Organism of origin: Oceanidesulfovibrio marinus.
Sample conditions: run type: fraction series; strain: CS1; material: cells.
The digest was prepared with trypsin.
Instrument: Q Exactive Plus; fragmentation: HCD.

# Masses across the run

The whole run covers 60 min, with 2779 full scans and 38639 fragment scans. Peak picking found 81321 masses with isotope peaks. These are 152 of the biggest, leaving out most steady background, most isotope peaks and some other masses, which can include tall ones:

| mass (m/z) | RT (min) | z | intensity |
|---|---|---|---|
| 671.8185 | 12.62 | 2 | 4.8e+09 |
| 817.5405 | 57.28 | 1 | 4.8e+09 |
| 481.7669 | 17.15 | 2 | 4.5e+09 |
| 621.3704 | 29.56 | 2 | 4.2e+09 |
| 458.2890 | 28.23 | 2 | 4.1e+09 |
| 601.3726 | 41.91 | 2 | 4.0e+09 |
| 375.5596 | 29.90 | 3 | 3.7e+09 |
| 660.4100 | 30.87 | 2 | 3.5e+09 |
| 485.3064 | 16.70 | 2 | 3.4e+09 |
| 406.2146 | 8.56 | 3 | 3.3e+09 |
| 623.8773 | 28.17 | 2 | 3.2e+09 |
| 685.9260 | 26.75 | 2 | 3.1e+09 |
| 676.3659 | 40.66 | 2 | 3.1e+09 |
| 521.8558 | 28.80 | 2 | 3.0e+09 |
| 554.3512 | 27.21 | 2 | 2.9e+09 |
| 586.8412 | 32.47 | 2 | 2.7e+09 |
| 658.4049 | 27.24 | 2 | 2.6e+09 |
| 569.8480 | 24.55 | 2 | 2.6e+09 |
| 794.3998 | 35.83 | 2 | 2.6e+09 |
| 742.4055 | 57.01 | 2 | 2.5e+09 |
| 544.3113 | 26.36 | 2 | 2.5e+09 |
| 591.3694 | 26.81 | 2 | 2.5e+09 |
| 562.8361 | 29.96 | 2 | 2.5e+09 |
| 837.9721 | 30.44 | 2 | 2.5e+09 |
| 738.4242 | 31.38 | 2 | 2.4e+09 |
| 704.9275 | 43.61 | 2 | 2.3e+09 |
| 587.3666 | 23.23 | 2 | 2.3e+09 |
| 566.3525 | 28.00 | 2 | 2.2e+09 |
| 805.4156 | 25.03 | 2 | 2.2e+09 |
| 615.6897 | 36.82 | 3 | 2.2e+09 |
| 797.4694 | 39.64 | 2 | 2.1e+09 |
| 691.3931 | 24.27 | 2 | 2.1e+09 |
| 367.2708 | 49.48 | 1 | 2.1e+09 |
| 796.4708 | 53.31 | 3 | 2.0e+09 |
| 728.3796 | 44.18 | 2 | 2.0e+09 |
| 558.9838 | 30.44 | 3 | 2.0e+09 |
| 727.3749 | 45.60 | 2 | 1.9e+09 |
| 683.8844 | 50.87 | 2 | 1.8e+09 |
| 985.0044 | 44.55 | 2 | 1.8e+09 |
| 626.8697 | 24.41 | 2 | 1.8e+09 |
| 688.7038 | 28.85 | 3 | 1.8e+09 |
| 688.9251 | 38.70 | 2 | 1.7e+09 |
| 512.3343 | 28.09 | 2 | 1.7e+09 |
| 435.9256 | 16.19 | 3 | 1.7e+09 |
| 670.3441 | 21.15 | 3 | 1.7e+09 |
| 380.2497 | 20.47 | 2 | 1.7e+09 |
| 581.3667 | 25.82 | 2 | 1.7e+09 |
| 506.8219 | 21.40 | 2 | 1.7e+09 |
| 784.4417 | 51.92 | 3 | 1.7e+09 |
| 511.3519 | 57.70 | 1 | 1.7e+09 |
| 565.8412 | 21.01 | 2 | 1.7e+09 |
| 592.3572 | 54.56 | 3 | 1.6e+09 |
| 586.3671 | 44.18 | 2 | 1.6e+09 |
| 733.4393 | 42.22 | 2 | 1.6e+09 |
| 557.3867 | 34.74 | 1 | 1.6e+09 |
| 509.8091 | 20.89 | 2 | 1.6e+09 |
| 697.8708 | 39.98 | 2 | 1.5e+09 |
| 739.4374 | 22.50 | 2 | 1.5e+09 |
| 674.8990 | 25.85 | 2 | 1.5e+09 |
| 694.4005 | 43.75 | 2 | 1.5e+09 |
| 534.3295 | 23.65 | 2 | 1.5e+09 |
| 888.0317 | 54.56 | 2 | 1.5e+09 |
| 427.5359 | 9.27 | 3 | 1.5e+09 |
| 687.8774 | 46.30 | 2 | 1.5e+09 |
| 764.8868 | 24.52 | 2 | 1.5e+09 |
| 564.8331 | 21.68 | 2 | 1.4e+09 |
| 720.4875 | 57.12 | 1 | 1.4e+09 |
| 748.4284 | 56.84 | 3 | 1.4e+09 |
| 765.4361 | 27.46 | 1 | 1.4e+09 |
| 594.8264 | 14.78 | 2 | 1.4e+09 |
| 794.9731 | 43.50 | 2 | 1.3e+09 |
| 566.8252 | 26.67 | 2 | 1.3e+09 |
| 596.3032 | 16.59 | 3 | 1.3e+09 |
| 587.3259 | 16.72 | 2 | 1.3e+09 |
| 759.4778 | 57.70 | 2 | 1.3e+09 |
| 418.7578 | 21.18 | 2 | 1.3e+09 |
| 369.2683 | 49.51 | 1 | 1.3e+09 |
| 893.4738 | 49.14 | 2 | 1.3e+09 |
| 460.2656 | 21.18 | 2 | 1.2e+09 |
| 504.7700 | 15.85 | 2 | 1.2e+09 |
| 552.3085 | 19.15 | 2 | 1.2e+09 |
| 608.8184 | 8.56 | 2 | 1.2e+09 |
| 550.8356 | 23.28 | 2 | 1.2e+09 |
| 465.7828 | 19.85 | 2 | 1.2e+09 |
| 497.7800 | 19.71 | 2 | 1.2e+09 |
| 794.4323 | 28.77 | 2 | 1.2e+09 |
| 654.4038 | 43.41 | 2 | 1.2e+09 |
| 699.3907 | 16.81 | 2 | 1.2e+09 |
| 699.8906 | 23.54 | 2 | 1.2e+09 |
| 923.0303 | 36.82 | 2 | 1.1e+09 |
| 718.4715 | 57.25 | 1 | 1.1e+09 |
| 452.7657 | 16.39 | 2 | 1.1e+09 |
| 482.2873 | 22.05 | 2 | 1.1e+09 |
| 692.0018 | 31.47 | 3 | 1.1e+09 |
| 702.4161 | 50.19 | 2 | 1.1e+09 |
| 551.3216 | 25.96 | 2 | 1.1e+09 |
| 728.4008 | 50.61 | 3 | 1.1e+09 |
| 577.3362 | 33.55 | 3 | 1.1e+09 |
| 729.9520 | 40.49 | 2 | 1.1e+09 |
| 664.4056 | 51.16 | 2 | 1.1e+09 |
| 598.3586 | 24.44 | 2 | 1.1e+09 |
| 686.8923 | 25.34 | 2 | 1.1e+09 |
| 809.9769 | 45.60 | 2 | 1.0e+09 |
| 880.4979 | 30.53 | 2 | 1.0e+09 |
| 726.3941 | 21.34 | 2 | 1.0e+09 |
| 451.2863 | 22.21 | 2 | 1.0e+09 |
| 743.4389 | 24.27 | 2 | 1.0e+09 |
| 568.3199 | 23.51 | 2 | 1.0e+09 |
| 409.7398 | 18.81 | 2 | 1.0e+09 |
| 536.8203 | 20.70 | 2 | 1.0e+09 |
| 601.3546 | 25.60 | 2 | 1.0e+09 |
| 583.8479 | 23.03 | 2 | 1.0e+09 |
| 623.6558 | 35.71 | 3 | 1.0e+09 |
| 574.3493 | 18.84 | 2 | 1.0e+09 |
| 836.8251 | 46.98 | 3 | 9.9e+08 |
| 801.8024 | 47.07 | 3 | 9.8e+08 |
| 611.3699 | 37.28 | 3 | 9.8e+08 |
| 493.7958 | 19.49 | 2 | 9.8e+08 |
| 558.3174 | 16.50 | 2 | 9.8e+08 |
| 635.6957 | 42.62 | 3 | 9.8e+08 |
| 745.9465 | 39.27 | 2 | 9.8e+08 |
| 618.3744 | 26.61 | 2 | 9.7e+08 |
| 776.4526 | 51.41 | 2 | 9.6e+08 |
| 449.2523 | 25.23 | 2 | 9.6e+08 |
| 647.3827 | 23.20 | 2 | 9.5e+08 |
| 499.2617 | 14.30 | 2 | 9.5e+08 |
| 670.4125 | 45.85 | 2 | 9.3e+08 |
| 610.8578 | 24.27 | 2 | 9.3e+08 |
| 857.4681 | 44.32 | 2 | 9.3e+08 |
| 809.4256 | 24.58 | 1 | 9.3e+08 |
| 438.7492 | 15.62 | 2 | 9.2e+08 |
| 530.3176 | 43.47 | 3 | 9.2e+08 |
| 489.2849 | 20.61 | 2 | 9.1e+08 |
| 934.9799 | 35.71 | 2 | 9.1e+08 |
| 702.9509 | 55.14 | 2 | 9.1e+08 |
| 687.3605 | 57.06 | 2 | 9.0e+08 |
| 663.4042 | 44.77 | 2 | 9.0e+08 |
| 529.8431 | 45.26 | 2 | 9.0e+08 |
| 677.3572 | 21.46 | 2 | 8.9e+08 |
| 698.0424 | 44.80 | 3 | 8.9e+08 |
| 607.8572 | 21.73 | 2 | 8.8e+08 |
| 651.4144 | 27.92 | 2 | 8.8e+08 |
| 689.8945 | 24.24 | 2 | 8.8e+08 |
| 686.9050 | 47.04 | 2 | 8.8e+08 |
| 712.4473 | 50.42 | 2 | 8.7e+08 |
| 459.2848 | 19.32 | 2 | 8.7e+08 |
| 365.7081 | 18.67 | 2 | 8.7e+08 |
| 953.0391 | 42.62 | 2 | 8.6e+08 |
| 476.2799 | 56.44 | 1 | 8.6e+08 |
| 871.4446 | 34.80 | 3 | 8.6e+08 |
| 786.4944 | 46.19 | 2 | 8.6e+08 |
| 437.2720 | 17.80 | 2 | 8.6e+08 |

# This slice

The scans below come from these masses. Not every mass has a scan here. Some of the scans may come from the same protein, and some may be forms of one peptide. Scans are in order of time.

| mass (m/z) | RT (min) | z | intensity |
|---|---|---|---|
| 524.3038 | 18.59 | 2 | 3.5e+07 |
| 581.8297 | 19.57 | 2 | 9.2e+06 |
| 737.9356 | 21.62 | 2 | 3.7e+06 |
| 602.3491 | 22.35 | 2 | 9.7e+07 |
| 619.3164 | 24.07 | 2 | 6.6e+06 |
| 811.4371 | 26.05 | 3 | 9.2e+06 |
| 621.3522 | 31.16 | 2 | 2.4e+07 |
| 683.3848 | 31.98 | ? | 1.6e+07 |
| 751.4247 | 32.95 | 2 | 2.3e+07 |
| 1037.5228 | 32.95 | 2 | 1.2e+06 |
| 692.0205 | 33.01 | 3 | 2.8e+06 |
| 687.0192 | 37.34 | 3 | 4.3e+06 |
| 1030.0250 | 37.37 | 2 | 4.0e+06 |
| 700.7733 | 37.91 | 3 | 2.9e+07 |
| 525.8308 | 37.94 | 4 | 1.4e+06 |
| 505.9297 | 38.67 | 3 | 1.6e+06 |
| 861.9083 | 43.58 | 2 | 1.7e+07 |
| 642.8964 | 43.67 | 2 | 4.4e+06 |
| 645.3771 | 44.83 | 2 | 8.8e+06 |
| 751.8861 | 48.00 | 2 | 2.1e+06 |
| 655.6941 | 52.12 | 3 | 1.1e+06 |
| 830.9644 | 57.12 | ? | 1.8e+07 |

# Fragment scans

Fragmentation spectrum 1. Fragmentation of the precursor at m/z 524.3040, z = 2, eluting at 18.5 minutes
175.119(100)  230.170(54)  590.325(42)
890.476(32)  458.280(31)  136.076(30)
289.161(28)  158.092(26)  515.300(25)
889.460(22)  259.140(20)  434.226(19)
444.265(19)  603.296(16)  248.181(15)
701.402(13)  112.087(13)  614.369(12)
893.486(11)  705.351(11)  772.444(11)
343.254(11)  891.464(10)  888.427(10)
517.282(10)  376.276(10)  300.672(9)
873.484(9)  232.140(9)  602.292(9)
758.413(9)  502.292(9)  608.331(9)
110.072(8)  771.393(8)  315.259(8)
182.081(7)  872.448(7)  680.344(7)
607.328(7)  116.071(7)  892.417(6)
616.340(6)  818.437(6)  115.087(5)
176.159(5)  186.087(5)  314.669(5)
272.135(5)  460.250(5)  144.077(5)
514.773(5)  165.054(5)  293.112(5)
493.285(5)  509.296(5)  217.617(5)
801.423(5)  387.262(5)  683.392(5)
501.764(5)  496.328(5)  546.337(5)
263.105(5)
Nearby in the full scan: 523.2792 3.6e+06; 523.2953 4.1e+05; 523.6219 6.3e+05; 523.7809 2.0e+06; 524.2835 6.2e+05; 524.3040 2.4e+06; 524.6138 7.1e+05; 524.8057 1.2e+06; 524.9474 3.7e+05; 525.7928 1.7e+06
Proposed sequence: (+229.16)-LDGVSATR
Conf.: 99%
Protein: Sensory/regulatory protein RpfC (DQK91_00505, A0A6P1ZLR0)
Ions assigned: R-NH3 immonium (112.087); y1-NH3 (158.092); y1 (175.119); cleaved tag (230.170); y2-NH3 (259.140); a1 (315.259); b1 (343.254); b2 (458.280); b3 (515.300); y6 (590.325); b4 (614.369); b5-H2O (683.392); b5 (701.402); y7 (705.351); b6 (772.444); b7 (873.484)

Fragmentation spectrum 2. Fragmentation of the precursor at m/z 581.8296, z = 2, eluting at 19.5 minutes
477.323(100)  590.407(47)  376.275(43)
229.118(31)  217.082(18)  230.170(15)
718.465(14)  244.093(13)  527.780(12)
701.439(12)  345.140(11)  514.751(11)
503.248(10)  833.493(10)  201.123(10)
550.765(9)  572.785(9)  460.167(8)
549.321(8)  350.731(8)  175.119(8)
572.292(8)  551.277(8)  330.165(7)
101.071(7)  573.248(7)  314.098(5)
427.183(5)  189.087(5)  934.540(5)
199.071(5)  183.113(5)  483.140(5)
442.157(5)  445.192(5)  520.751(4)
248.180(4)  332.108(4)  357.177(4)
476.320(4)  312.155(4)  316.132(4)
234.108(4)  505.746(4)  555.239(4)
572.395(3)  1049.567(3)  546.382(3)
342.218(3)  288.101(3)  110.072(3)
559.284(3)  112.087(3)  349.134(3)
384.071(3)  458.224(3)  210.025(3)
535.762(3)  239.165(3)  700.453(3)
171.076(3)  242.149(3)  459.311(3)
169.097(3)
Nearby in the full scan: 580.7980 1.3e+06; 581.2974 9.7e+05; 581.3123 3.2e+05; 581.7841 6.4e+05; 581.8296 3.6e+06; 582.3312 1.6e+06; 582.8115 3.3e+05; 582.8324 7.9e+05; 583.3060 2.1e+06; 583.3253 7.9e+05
Proposed sequence: IDTDQLTK(+229.16)
Conf.: 99%
Protein: Penicillin-binding protein activator LpoB (lpoB, A0A6P1ZD18)
Ions assigned: Q immonium (101.071); DT-CO internal (189.087); DT-H2O internal (199.071); a2 (201.123); DT internal (217.082); b2 (229.118); cleaved tag (230.170); QL internal (242.149); DQ internal (244.093); b3-H2O (312.155); DTD-H2O internal (314.098); b3 (330.165); DTD internal (332.108); TDQ internal (345.140); y4-H2O²⁺ (350.731); DQL internal (357.177); y1 (376.275); b4-H2O (427.183); b4 (445.192); TDQL internal (458.224); y2-H2O (459.311); DTDQ internal (460.167); y2 (477.323); b5-H2O (555.239); y3-H2O (572.395); b5 (573.248); y3 (590.407); y4-H2O (700.453); y4-NH3 (701.439); y4 (718.465); y5 (833.493); y6 (934.540); y7 (1049.567)

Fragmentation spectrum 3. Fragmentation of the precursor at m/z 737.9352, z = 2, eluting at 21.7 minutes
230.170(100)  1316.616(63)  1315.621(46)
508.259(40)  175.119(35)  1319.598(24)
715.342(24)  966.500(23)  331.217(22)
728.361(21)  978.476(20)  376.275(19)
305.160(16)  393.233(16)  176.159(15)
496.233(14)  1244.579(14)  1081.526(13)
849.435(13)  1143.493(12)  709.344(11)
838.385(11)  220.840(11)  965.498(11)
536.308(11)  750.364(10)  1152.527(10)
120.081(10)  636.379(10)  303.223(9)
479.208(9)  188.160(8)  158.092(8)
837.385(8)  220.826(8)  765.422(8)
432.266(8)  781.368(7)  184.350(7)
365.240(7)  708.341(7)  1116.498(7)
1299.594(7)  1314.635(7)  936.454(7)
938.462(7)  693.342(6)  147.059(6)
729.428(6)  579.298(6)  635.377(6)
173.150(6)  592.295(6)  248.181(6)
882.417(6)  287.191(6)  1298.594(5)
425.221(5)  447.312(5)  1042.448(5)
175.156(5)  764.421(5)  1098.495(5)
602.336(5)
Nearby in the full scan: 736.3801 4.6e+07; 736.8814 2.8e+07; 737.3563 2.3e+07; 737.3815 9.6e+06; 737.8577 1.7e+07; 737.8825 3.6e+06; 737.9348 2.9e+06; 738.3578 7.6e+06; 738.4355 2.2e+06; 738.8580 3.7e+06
Proposed sequence: (+229.16)-TAAEIANQAK(+229.16)
Conf.: 90%
Protein: Sensory/regulatory protein RpfC (DQK91_00505, A0A6P1ZLR0)
Ions assigned: cleaved tag (230.170); a1 (303.223); b1 (331.217); y1 (376.275); y2 (447.312); b4 (602.336); precursor-NH3²⁺ (729.428)
Another precursor seems to contribute: (+229.16)-YDAEEVC(+57.02)K(+229.16), 2+, precursor 736.38. Ions: b2 (508.259); y2 (536.308); b3 (579.298); y3 (635.377); b4 (708.341); y4 (764.421); b5 (837.385); b6 (936.454)

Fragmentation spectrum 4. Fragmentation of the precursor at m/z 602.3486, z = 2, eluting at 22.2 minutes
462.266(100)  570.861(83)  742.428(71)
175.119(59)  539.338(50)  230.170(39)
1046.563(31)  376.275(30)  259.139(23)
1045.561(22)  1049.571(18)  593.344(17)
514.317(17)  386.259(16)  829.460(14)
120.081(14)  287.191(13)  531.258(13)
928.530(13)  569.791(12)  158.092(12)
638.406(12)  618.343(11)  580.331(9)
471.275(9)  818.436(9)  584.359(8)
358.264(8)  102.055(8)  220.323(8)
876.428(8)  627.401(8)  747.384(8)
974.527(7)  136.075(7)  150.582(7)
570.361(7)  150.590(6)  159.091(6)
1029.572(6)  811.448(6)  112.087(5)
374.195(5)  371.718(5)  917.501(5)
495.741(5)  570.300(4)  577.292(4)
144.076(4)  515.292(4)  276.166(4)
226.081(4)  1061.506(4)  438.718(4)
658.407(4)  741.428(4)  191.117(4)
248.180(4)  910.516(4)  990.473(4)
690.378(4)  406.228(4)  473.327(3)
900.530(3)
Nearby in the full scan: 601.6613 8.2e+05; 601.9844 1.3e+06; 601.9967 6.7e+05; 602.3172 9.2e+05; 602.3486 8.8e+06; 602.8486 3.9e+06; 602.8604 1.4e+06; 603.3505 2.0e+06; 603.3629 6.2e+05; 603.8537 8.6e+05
Proposed sequence: (+229.16)-GVQIDSVTR
Conf.: 99%
Protein: LPP20 lipoprotein (DQK91_11990, A0A6P1ZJK7)
Ions assigned: R-NH3 immonium (112.087); y1-NH3 (158.092); y1 (175.119); cleaved tag (230.170); y2-NH3 (259.139); y2 (276.166); b1 (287.191); a2 (358.264); b2 (386.259); y4 (462.266); b3 (514.317); y5 (577.292); precursor-H2O²⁺ (593.344); b4 (627.401); y6 (690.378); b5 (742.428); b6-H2O (811.448); y7 (818.436); b6 (829.460); a7 (900.530); b7-H2O (910.516); y8 (917.501); b7 (928.530); b8 (1029.572)

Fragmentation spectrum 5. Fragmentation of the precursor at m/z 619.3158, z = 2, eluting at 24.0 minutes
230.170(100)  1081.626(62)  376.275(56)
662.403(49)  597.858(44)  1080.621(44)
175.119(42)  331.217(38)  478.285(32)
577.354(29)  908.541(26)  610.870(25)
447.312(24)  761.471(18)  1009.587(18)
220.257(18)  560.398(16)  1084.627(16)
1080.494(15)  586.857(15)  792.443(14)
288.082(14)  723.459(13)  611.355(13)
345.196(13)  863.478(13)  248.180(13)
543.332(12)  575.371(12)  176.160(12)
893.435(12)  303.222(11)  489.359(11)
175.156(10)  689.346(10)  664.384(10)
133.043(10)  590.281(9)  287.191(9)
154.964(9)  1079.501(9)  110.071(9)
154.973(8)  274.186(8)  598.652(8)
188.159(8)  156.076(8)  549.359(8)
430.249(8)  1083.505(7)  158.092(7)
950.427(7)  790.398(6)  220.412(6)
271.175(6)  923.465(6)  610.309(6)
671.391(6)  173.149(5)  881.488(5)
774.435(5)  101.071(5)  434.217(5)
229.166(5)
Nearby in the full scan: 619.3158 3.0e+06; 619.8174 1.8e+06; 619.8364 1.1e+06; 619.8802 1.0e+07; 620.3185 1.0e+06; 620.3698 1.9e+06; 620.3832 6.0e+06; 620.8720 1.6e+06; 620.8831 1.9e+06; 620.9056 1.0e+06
Proposed sequence: (+229.16)-DNMVTC(+57.02)LR
Conf.: 80%
Alternative assignments: none of these, 20%
Protein: Altronate hydrolase (DQK91_19190, A0A6P1ZDA7), if the peptide is right
Ions assigned: C(cam) immonium (133.043); y1-NH3 (158.092); y1 (175.119); cleaved tag (230.170); y2-NH3 (271.175); b1 (345.196); b3 (590.281); precursor-H2O²⁺ (610.309); b4 (689.346); b5 (790.398); y7 (893.435); b6 (950.427)

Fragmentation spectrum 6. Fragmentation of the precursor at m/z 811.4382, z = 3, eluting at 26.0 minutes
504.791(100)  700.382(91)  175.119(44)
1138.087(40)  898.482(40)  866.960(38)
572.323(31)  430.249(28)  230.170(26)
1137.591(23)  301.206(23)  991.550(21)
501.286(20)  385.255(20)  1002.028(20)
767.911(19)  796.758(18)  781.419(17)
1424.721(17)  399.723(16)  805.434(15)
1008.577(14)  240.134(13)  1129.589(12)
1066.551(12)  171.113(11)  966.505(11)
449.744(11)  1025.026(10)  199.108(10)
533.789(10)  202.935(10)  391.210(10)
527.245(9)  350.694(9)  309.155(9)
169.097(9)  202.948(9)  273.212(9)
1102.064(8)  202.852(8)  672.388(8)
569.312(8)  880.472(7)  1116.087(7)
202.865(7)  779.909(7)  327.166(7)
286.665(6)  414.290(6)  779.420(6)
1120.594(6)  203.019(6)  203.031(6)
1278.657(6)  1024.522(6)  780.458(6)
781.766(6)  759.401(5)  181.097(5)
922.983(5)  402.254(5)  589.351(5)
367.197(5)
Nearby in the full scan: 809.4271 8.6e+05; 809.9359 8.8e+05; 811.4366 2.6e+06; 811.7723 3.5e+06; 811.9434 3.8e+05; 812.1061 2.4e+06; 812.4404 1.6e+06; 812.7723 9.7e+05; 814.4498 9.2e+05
Proposed sequence: (+229.16)-AEAAQPTPAASAEPLPC(+57.02)RPLR
Conf.: 99%
Protein: Sensory/regulatory protein RpfC (DQK91_00505, A0A6P1ZLR0)
Ions assigned: PA internal (169.097); PT-CO internal (171.113); y1 (175.119); PT-H2O internal (181.097); PT internal (199.108); cleaved tag (230.170); PAA internal (240.134); a1 (273.212); b1 (301.206); QPT-H2O internal (309.155); QPT internal (327.166); PTPA internal (367.197); y3 (385.255); y6-NH3²⁺ (391.210); y6²⁺ (399.723); a2 (402.254); b2 (430.249); b3 (501.286); y8²⁺ (504.791); PAASAE internal (527.245); y9²⁺ (569.312); b4 (572.323); a5 (672.388); b5 (700.382); y14-NH3²⁺ (759.401); y14²⁺ (767.911); b6-H2O (779.420); y6-NH3 (781.419); precursor-H2O³⁺ (805.434); y16²⁺ (866.960); b7-H2O (880.472); b7 (898.482); y18²⁺ (966.505); y8-NH3 (991.550); y19²⁺ (1002.028); y8 (1008.577); b18²⁺ (1024.522); b18²⁺+i (1025.026); y20²⁺ (1066.551); b20²⁺ (1129.589); b12-NH3 (1278.657); b13 (1424.721)

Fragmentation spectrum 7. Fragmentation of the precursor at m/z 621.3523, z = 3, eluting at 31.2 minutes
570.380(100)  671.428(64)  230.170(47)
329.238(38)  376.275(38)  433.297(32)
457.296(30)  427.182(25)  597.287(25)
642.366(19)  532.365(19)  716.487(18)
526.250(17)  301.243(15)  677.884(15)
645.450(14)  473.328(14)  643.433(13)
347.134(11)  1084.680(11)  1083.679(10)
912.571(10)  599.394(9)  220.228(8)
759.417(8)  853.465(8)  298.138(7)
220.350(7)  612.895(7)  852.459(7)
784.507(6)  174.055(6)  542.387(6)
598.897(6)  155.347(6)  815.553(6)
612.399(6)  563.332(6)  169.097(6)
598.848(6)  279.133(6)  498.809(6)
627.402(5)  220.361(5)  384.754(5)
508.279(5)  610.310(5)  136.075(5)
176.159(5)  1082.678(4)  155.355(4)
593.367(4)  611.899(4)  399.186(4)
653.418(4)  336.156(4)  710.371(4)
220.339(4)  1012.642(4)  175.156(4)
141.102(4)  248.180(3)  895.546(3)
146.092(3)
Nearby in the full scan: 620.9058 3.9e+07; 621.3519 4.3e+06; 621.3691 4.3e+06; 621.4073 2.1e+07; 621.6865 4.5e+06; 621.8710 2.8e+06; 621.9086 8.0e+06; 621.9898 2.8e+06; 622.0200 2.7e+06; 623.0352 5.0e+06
Proposed sequence: (+229.16)-DNMVTC(+57.02)LRPVAK(+229.16)
Conf.: 30%
Alternative assignments: none of these, 70%
Protein: Altronate hydrolase (DQK91_19190, A0A6P1ZDA7), if the peptide is right
Ions assigned: cleaved tag (230.170); y1 (376.275); b8²⁺ (610.310); y4 (643.433); y11²⁺ (759.417)

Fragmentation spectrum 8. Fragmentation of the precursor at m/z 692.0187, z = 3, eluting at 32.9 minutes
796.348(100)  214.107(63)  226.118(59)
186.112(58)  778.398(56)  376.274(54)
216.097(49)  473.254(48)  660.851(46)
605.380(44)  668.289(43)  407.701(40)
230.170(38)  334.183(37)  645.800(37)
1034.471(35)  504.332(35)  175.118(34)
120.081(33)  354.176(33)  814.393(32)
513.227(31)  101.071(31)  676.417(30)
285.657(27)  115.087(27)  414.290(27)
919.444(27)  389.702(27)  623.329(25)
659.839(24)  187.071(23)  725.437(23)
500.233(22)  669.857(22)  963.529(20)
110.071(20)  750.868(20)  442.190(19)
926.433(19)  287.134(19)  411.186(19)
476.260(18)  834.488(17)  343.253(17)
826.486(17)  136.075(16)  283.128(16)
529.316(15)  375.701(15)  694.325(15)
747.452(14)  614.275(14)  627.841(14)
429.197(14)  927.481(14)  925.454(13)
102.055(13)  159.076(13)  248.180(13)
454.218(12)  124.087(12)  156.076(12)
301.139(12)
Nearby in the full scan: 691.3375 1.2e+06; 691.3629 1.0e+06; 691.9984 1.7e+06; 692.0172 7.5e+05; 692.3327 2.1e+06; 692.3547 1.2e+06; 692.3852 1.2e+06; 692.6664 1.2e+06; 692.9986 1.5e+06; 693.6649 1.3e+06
Proposed sequence: (+229.16)-ENPPM(+15.99)LLDGGTGTEIER
Conf.: 90%
Protein: Homocysteine S-methyltransferase family protein (DQK91_19640, A0A6P1ZD00)
Ions assigned: E immonium (102.055); y1 (175.118); cleaved tag (230.170); y2-NH3 (287.134); b2 (473.254); b5 (814.393); y9 (919.444); b6 (927.481); y10 (1034.471)

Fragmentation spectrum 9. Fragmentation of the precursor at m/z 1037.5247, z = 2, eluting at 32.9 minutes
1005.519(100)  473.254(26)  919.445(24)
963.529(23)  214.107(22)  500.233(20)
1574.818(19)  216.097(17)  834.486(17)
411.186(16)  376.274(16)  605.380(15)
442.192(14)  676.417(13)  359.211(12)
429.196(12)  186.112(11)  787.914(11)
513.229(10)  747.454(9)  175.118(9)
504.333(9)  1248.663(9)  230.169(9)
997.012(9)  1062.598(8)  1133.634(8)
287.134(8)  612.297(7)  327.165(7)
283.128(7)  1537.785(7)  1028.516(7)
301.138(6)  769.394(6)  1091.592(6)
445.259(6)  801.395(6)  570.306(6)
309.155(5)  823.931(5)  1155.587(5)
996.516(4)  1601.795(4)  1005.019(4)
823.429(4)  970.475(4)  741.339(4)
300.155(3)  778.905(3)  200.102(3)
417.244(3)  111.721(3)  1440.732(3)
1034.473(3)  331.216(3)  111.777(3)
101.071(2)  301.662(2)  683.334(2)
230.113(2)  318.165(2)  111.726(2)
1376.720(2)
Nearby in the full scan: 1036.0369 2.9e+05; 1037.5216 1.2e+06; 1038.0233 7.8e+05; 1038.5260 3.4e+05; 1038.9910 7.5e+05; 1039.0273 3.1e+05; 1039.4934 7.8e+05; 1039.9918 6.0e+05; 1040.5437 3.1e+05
Same neutral mass as scan 8, at another charge and at about the same time. Shared peaks include scan 8's b2, y1, y9 and y10.
Proposed sequence: (+229.16)-ENPPM(+15.99)LLDGGTGTEIER
Conf.: 90%
Protein: Homocysteine S-methyltransferase family protein (DQK91_19640, A0A6P1ZD00)
Ions assigned: y1 (175.118); cleaved tag (230.169); y2-NH3 (287.134); a1 (331.216); b1 (359.211); y3 (417.244); a2 (445.259); b2 (473.254); b3 (570.306); y15-CH4SO²⁺ (769.394); y15²⁺ (801.395); y9 (919.445); precursor-CH4SO²⁺ (1005.519); precursor-H2O²⁺ (1028.516); y10 (1034.473); b8-CH4SO (1091.592); b8 (1155.587); y14-CH4SO (1440.732); y15-CH4SO (1537.785)

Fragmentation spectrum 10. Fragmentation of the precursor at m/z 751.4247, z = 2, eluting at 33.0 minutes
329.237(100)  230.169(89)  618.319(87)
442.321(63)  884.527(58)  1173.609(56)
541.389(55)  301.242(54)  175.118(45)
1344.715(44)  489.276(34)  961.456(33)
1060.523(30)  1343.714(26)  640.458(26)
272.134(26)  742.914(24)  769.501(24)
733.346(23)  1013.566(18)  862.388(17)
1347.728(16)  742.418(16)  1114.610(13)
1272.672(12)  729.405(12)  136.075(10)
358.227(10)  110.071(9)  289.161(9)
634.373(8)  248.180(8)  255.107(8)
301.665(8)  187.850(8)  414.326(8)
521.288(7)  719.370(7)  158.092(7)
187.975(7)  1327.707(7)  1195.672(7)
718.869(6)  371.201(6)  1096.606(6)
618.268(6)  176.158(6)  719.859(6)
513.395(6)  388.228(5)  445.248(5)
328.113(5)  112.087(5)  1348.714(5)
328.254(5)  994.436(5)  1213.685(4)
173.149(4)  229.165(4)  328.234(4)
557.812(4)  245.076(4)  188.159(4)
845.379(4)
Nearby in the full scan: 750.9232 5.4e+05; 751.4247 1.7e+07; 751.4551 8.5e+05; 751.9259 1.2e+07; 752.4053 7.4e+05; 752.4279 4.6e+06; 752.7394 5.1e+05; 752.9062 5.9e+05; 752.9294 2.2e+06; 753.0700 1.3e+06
Proposed sequence: (+229.16)-VLVVEDETVNR
Conf.: 99%
Protein: Sensory/regulatory protein RpfC (DQK91_00505, A0A6P1ZLR0)
Ions assigned: R-NH3 immonium (112.087); y1-NH3 (158.092); y1 (175.118); cleaved tag (230.169); ED internal (245.076); y2-NH3 (272.134); y2 (289.161); a1 (301.242); b1 (329.237); y3-NH3 (371.201); y3 (388.228); a2 (414.326); b2 (442.321); y4 (489.276); a3 (513.395); b3 (541.389); y5 (618.319); b4 (640.458); y6 (733.346); precursor-H2O²⁺ (742.418); precursor-NH3²⁺ (742.914); b5 (769.501); y7 (862.388); b6 (884.527); y8 (961.456); b7 (1013.566); y9 (1060.523); b8-H2O (1096.606); b8 (1114.610); y10 (1173.609); b9-H2O (1195.672); b9 (1213.685)

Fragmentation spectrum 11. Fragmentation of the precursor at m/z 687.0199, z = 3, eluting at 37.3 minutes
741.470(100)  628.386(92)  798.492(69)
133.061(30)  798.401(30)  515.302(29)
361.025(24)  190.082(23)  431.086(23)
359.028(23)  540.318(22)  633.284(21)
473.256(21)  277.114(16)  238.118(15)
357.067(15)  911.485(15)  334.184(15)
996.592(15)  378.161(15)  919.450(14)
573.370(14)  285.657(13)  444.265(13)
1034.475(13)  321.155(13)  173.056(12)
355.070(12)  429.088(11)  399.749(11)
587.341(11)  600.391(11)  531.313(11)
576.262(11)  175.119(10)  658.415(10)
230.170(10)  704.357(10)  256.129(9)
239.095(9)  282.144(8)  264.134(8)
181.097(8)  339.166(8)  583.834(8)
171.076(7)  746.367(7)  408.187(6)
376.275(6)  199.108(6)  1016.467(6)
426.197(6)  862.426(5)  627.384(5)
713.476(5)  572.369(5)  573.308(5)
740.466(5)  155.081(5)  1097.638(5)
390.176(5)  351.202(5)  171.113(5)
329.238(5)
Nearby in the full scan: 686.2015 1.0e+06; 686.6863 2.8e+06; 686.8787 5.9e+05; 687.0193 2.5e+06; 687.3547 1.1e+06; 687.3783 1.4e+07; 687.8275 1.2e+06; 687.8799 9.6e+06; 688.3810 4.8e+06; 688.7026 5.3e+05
Proposed sequence: (+229.16)-ENPPMLLDGGTGTEIER picked at isotope +1
Conf.: 90%
Protein: Homocysteine S-methyltransferase family protein (DQK91_19640, A0A6P1ZD00)
Ions assigned: y1 (175.119); cleaved tag (230.170); b2 (473.256); y6 (704.357); b5 (798.401); y8 (862.426); b6 (911.485); y9 (919.450); y10-H2O (1016.467); y10 (1034.475)

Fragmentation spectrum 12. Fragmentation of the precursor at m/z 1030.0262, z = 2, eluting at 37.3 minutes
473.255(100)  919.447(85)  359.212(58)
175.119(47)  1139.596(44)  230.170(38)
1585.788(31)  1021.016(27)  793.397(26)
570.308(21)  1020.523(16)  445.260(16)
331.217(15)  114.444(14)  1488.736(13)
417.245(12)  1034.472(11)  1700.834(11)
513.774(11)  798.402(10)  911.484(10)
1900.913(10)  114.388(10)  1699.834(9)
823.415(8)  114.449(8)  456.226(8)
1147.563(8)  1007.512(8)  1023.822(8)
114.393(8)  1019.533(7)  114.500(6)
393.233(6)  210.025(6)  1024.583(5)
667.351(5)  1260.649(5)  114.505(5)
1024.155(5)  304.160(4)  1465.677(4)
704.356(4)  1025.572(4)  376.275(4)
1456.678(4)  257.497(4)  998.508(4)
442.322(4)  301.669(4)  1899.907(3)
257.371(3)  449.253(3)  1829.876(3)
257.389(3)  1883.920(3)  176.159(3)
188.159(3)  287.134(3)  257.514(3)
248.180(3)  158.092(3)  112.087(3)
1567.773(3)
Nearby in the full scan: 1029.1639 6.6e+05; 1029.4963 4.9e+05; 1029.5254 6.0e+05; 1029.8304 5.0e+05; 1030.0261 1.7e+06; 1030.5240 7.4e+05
Proposed sequence: (+229.16)-ENPPMLLDGGTGTEIER picked at isotope +1
Conf.: 99%
Protein: Homocysteine S-methyltransferase family protein (DQK91_19640, A0A6P1ZD00)
Ions assigned: R-NH3 immonium (112.087); y1-NH3 (158.092); y1 (175.119); cleaved tag (230.170); y2-NH3 (287.134); y2 (304.160); a1 (331.217); b1 (359.212); y3 (417.245); a2 (445.260); b2-NH3 (456.226); b2 (473.255); b3 (570.308); PPMLLD internal (667.351); y6 (704.356); y15²⁺ (793.397); b5 (798.402); b6 (911.484); y9 (919.447); precursor-H2O²⁺ (1020.523); precursor-NH3²⁺ (1021.016); y10 (1034.472); b8 (1139.596); y11 (1147.563); y12 (1260.649); y14 (1488.736); y15-H2O (1567.773); y15 (1585.788); y16 (1699.834); y16+i (1700.834); b16 (1883.920)

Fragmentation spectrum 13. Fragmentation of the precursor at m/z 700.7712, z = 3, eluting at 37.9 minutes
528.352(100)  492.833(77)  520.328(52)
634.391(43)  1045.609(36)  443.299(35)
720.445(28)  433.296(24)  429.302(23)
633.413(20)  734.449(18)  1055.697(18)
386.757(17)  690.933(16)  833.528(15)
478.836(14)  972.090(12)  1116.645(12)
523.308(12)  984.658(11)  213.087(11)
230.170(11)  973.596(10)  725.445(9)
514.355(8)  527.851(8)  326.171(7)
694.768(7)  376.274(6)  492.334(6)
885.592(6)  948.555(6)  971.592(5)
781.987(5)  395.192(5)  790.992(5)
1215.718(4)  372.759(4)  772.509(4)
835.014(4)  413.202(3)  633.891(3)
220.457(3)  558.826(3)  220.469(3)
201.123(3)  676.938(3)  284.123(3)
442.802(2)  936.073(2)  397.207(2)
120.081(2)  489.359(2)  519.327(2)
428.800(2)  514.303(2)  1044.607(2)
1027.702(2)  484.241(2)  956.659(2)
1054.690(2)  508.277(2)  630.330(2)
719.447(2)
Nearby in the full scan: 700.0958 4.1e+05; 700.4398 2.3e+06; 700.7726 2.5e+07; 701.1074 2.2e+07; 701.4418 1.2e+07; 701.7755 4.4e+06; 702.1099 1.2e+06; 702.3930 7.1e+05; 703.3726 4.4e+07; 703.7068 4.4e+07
Proposed sequence: (+229.16)-K(+229.16)GQIVAPDLSLSGK(+229.16)
Conf.: 99%
Protein: Penicillin-binding protein activator LpoB (lpoB, A0A6P1ZD18)
Ions assigned: LS internal (201.123); PD internal (213.087); cleaved tag (230.170); APD internal (284.123); PDL internal (326.171); y1 (376.274); b3²⁺ (386.757); APDL internal (397.207); PDLS internal (413.202); y2 (433.296); b4²⁺ (443.299); b5²⁺ (492.833); y8-H2O²⁺ (514.303); y3 (520.328); y8²⁺ (523.308); b6²⁺ (528.352); y9²⁺ (558.826); y4 (633.413); b8²⁺ (634.391); b9²⁺ (690.933); precursor-H2O³⁺ (694.768); y5 (720.445); b10-H2O²⁺ (725.445); b10²⁺ (734.449); b3 (772.509); b11-H2O²⁺ (781.987); b11²⁺ (790.992); y6 (833.528); b4 (885.592); y7 (948.555); a5 (956.659); b5 (984.658); a6 (1027.702); y8 (1045.609); b6 (1055.697); y9 (1116.645); y10 (1215.718)

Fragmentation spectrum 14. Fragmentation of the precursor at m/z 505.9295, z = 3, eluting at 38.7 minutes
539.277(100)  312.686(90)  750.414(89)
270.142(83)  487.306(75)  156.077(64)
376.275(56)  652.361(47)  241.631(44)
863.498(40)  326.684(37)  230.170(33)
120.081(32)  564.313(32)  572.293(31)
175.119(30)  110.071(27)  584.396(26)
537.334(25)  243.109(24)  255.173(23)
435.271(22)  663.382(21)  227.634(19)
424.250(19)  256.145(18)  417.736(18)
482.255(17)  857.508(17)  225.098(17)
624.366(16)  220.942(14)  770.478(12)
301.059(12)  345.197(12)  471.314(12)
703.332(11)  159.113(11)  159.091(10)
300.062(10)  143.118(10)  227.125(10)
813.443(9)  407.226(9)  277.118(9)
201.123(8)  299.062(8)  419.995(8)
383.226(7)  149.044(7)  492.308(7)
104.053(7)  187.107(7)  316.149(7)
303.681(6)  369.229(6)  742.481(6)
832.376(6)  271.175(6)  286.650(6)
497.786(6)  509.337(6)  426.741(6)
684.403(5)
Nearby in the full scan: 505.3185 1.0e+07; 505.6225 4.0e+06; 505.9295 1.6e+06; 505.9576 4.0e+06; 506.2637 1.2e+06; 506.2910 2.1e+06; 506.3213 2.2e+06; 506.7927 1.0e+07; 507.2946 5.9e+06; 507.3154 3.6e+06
Proposed sequence: (+229.16)-HGIFEMPNWR
Conf.: 75%
Alternative assignments: none of these, 25%
Protein: Homocysteine S-methyltransferase family protein (DQK91_19640, A0A6P1ZD00), if the peptide is right
Ions assigned: M immonium (104.053); H immonium (110.071); F immonium (120.081); W immonium (159.091); y1 (175.119); cleaved tag (230.170); y4²⁺ (286.650); b5²⁺ (407.226); b2 (424.250); a3 (509.337); b3 (537.334); y4 (572.293); b4 (684.403); y5 (703.332); b5 (813.443); y6 (832.376)

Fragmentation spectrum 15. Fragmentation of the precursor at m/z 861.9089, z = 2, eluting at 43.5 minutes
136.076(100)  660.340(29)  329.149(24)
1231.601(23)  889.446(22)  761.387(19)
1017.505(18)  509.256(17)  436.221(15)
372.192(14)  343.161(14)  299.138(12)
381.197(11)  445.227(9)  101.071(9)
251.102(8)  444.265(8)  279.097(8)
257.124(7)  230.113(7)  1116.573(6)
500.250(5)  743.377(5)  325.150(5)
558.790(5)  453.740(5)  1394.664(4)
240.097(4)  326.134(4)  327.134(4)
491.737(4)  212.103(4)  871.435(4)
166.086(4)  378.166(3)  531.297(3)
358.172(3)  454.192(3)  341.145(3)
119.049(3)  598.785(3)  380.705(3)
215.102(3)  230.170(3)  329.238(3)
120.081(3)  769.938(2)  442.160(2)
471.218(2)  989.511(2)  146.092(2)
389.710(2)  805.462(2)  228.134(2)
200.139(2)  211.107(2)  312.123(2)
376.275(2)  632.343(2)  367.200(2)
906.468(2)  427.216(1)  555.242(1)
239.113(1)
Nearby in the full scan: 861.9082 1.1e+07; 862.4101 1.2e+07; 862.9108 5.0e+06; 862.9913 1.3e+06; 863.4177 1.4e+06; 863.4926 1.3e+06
Proposed sequence: (+229.16)-VDSETQQVDYYF
Conf.: 99%
Protein: Penicillin-binding protein activator LpoB (lpoB, A0A6P1ZD18)
Ions assigned: Q immonium (101.071); F immonium (120.081); Y immonium (136.076); y1 (166.086); QV-CO internal (200.139); TQ-H2O internal (212.103); VD internal (215.102); QV internal (228.134); TQ internal (230.113); cleaved tag (230.170); DY-CO internal (251.102); QQ internal (257.124); DY internal (279.097); YY-CO internal (299.138); YY internal (327.134); y2 (329.149); b1 (329.238); QVD internal (343.161); TQQ internal (358.172); VDY internal (378.166); DYY internal (442.160); b2 (444.265); QQVD internal (471.218); b3 (531.297); a4 (632.343); b4 (660.340); b5-H2O (743.377); b5 (761.387); b6-H2O (871.435); b6 (889.446); a7 (989.511); b7 (1017.505); b8 (1116.573); b9 (1231.601); b10 (1394.664)

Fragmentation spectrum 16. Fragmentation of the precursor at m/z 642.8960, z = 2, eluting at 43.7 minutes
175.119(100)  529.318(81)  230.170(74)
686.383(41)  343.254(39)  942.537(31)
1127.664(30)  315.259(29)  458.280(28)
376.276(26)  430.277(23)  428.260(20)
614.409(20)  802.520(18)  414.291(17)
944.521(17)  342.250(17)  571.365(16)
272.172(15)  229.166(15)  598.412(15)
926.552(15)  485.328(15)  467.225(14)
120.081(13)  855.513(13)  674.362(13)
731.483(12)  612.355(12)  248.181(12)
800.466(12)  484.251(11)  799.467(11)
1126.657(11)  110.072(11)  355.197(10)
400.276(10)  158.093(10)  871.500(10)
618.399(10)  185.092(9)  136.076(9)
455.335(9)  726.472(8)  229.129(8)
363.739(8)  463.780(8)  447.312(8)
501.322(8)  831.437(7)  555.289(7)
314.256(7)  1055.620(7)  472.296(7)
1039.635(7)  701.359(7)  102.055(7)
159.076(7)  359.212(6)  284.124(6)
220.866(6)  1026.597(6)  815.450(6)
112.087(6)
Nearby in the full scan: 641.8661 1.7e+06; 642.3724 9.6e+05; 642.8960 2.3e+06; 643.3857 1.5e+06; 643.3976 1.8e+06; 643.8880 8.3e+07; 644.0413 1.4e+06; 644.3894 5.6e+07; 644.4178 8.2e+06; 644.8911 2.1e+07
Proposed sequence: (+229.16)-IAALQEALAR
Conf.: 99%
Protein: Homocysteine S-methyltransferase family protein (DQK91_19640, A0A6P1ZD00)
Ions assigned: E immonium (102.055); R-NH3 immonium (112.087); y1-NH3 (158.093); y1 (175.119); y2-NH3 (229.129); cleaved tag (230.170); a1 (315.259); b1 (343.254); b2 (414.291); y4 (430.277); b3 (485.328); b4 (598.412); b5 (726.472); y7 (800.466); b6 (855.513); y8 (871.500); b7 (926.552); y9 (942.537); b8 (1039.635)

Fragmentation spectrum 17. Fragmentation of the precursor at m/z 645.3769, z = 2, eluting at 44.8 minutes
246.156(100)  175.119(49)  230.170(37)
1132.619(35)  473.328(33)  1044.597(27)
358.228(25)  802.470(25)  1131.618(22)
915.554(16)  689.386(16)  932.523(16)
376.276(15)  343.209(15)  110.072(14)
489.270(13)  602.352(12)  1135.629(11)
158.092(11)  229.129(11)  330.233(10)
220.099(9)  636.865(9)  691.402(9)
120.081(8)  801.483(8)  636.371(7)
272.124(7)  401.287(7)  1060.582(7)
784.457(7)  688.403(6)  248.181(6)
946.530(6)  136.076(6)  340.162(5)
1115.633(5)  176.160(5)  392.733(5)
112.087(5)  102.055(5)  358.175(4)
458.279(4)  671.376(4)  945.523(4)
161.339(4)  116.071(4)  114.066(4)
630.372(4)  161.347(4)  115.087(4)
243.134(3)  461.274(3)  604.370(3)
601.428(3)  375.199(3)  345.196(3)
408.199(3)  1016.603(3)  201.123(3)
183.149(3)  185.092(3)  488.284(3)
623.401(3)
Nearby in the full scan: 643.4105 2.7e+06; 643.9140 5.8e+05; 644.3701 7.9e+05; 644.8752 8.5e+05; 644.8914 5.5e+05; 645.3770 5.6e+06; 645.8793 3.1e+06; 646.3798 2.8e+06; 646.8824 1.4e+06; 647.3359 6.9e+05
Proposed sequence: (+229.16)-QMLSLLEAR
Conf.: 99%
Protein: Sensory/regulatory protein RpfC (DQK91_00505, A0A6P1ZLR0)
Ions assigned: E immonium (102.055); R-NH3 immonium (112.087); y1-NH3 (158.092); y1 (175.119); LS internal (201.123); y2-NH3 (229.129); cleaved tag (230.170); LE internal (243.134); y2 (246.156); a1 (330.233); y3-NH3 (358.175); b1 (358.228); y3 (375.199); y7-NH3²⁺ (392.733); a2 (461.274); y4 (488.284); b2 (489.270); b3 (602.352); precursor-H2O²⁺ (636.371); precursor-NH3²⁺ (636.865); b4-H2O (671.376); y6 (688.403); b4 (689.386); b5-H2O (784.457); y7 (801.483); b5 (802.470); b6 (915.554); y8 (932.523); a7 (1016.603); b7 (1044.597); b8 (1115.633)

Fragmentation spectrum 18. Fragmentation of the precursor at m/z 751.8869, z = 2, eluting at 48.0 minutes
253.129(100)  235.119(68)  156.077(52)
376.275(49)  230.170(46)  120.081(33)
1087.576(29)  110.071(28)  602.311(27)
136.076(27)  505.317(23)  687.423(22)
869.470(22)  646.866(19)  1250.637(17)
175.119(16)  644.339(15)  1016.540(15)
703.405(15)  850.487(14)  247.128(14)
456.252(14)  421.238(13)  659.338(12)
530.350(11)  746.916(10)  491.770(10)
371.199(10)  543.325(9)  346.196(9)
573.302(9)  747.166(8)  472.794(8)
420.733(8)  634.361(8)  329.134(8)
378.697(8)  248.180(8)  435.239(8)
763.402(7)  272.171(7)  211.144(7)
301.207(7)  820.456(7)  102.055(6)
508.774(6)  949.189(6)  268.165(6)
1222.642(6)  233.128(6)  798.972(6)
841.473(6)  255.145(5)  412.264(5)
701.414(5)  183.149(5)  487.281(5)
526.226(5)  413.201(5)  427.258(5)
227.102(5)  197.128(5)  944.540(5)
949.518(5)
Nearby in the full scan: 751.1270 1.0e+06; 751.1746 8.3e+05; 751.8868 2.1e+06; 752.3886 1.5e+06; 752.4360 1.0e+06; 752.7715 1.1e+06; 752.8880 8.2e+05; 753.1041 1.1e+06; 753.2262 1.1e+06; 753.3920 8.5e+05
Proposed sequence: (+229.16)-AWDGPIFAYPH
Conf.: 99%
Protein: Homocysteine S-methyltransferase family protein (DQK91_19640, A0A6P1ZD00)
Ions assigned: H immonium (110.071); F immonium (120.081); Y immonium (136.076); y1 (156.077); cleaved tag (230.170); y2-H2O (235.119); y2 (253.129); GPI internal (268.165); b1 (301.207); b2 (487.281); b3 (602.311); b4 (659.338); a6 (841.473); b6 (869.470); b7 (1016.540); b8 (1087.576); a9 (1222.642); b9 (1250.637)

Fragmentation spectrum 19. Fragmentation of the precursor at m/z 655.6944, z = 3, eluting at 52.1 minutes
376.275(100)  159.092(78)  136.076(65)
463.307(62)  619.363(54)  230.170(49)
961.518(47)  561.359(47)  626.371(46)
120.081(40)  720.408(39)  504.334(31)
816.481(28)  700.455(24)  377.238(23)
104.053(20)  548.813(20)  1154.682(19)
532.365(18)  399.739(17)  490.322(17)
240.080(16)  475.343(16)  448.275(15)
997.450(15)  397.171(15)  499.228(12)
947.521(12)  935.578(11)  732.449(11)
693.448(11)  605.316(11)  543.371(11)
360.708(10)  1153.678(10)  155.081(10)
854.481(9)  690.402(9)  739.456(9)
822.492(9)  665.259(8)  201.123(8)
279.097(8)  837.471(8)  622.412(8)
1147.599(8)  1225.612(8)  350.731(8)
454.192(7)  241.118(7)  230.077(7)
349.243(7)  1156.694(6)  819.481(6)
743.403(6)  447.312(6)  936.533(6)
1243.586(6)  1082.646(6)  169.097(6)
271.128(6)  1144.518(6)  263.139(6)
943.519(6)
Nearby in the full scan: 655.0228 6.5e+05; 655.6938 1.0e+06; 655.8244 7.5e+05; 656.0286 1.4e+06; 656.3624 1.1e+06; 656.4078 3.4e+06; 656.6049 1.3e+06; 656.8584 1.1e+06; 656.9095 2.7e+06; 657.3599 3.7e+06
Proposed sequence: (+229.16)-AFIPTGMYDLYSK(+229.16) picked at isotope +1
Conf.: 98%
Protein: Sensory/regulatory protein RpfC (DQK91_00505, A0A6P1ZLR0)
Ions assigned: M immonium (104.053); F immonium (120.081); Y immonium (136.076); cleaved tag (230.170); y1 (376.275); b2 (448.275); y2 (463.307); b3 (561.359); y3 (626.371); PTGMYD internal (665.259); y4 (739.456); b6 (816.481); y5 (854.481); b7 (947.521); b9 (1225.612)

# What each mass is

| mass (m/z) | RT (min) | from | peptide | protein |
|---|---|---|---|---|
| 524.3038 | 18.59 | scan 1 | (+229.16)-LDGVSATR | Sensory/regulatory protein RpfC (A0A6P1ZLR0) |
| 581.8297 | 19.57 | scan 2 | IDTDQLTK(+229.16) | lpoB |
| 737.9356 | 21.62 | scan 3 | (+229.16)-TAAEIANQAK(+229.16) | Sensory/regulatory protein RpfC (A0A6P1ZLR0) |
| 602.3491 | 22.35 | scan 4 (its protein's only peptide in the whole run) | (+229.16)-GVQIDSVTR | LPP20 lipoprotein (A0A6P1ZJK7) (rests on one peptide) |
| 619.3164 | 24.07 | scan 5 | (+229.16)-DNMVTC(+57.02)LR (uncertain) | Altronate hydrolase (A0A6P1ZDA7), if the peptide is right |
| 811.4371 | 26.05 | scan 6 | (+229.16)-AEAAQPTPAASAEPLPC(+57.02)RPLR | Sensory/regulatory protein RpfC (A0A6P1ZLR0) |
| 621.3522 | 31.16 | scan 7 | (+229.16)-DNMVTC(+57.02)LRPVAK(+229.16) (only a guess) | Altronate hydrolase (A0A6P1ZDA7), if the peptide is right |
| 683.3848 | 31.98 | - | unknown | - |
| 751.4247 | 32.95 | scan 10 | (+229.16)-VLVVEDETVNR | Sensory/regulatory protein RpfC (A0A6P1ZLR0) |
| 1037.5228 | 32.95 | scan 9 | (+229.16)-ENPPM(+15.99)LLDGGTGTEIER | Homocysteine S-methyltransferase family protein (A0A6P1ZD00) |
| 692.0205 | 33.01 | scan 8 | (+229.16)-ENPPM(+15.99)LLDGGTGTEIER | Homocysteine S-methyltransferase family protein (A0A6P1ZD00) |
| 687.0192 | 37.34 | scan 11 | (+229.16)-ENPPMLLDGGTGTEIER picked at isotope +1 | Homocysteine S-methyltransferase family protein (A0A6P1ZD00) |
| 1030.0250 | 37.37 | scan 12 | (+229.16)-ENPPMLLDGGTGTEIER picked at isotope +1 | Homocysteine S-methyltransferase family protein (A0A6P1ZD00) |
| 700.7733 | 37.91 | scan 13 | (+229.16)-K(+229.16)GQIVAPDLSLSGK(+229.16) | lpoB |
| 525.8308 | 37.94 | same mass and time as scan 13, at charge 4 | (+229.16)-K(+229.16)GQIVAPDLSLSGK(+229.16) | lpoB |
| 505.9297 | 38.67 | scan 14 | (+229.16)-HGIFEMPNWR (uncertain) | Homocysteine S-methyltransferase family protein (A0A6P1ZD00), if the peptide is right |
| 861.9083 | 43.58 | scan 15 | (+229.16)-VDSETQQVDYYF | lpoB |
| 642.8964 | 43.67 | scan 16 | (+229.16)-IAALQEALAR | Homocysteine S-methyltransferase family protein (A0A6P1ZD00) |
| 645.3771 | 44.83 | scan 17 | (+229.16)-QMLSLLEAR | Sensory/regulatory protein RpfC (A0A6P1ZLR0) |
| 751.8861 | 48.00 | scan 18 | (+229.16)-AWDGPIFAYPH | Homocysteine S-methyltransferase family protein (A0A6P1ZD00) |
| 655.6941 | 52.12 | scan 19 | (+229.16)-AFIPTGMYDLYSK(+229.16) picked at isotope +1 | Sensory/regulatory protein RpfC (A0A6P1ZLR0) |
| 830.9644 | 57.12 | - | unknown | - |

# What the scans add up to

- Scans 1, 3, 6, 10, 17 and 19: 6 peptides of Sensory/regulatory protein RpfC (DQK91_00505, A0A6P1ZLR0). These scans cover residues 68-76, 131-143, 338-347, 580-611 and 655-662 of its 726 residues.
- Scans 2, 13 and 15: 3 peptides of Penicillin-binding protein activator LpoB (lpoB, A0A6P1ZD18). These scans cover residues 86-93, 141-154 and 162-173 of its 204 residues.
- Scans 8, 9, 11, 12, 16 and 18: 3 peptides of Homocysteine S-methyltransferase family protein (DQK91_19640, A0A6P1ZD00). These scans cover residues 17-33, 251-261 and 307-316 of its 320 residues. Scan 14 may belong here too.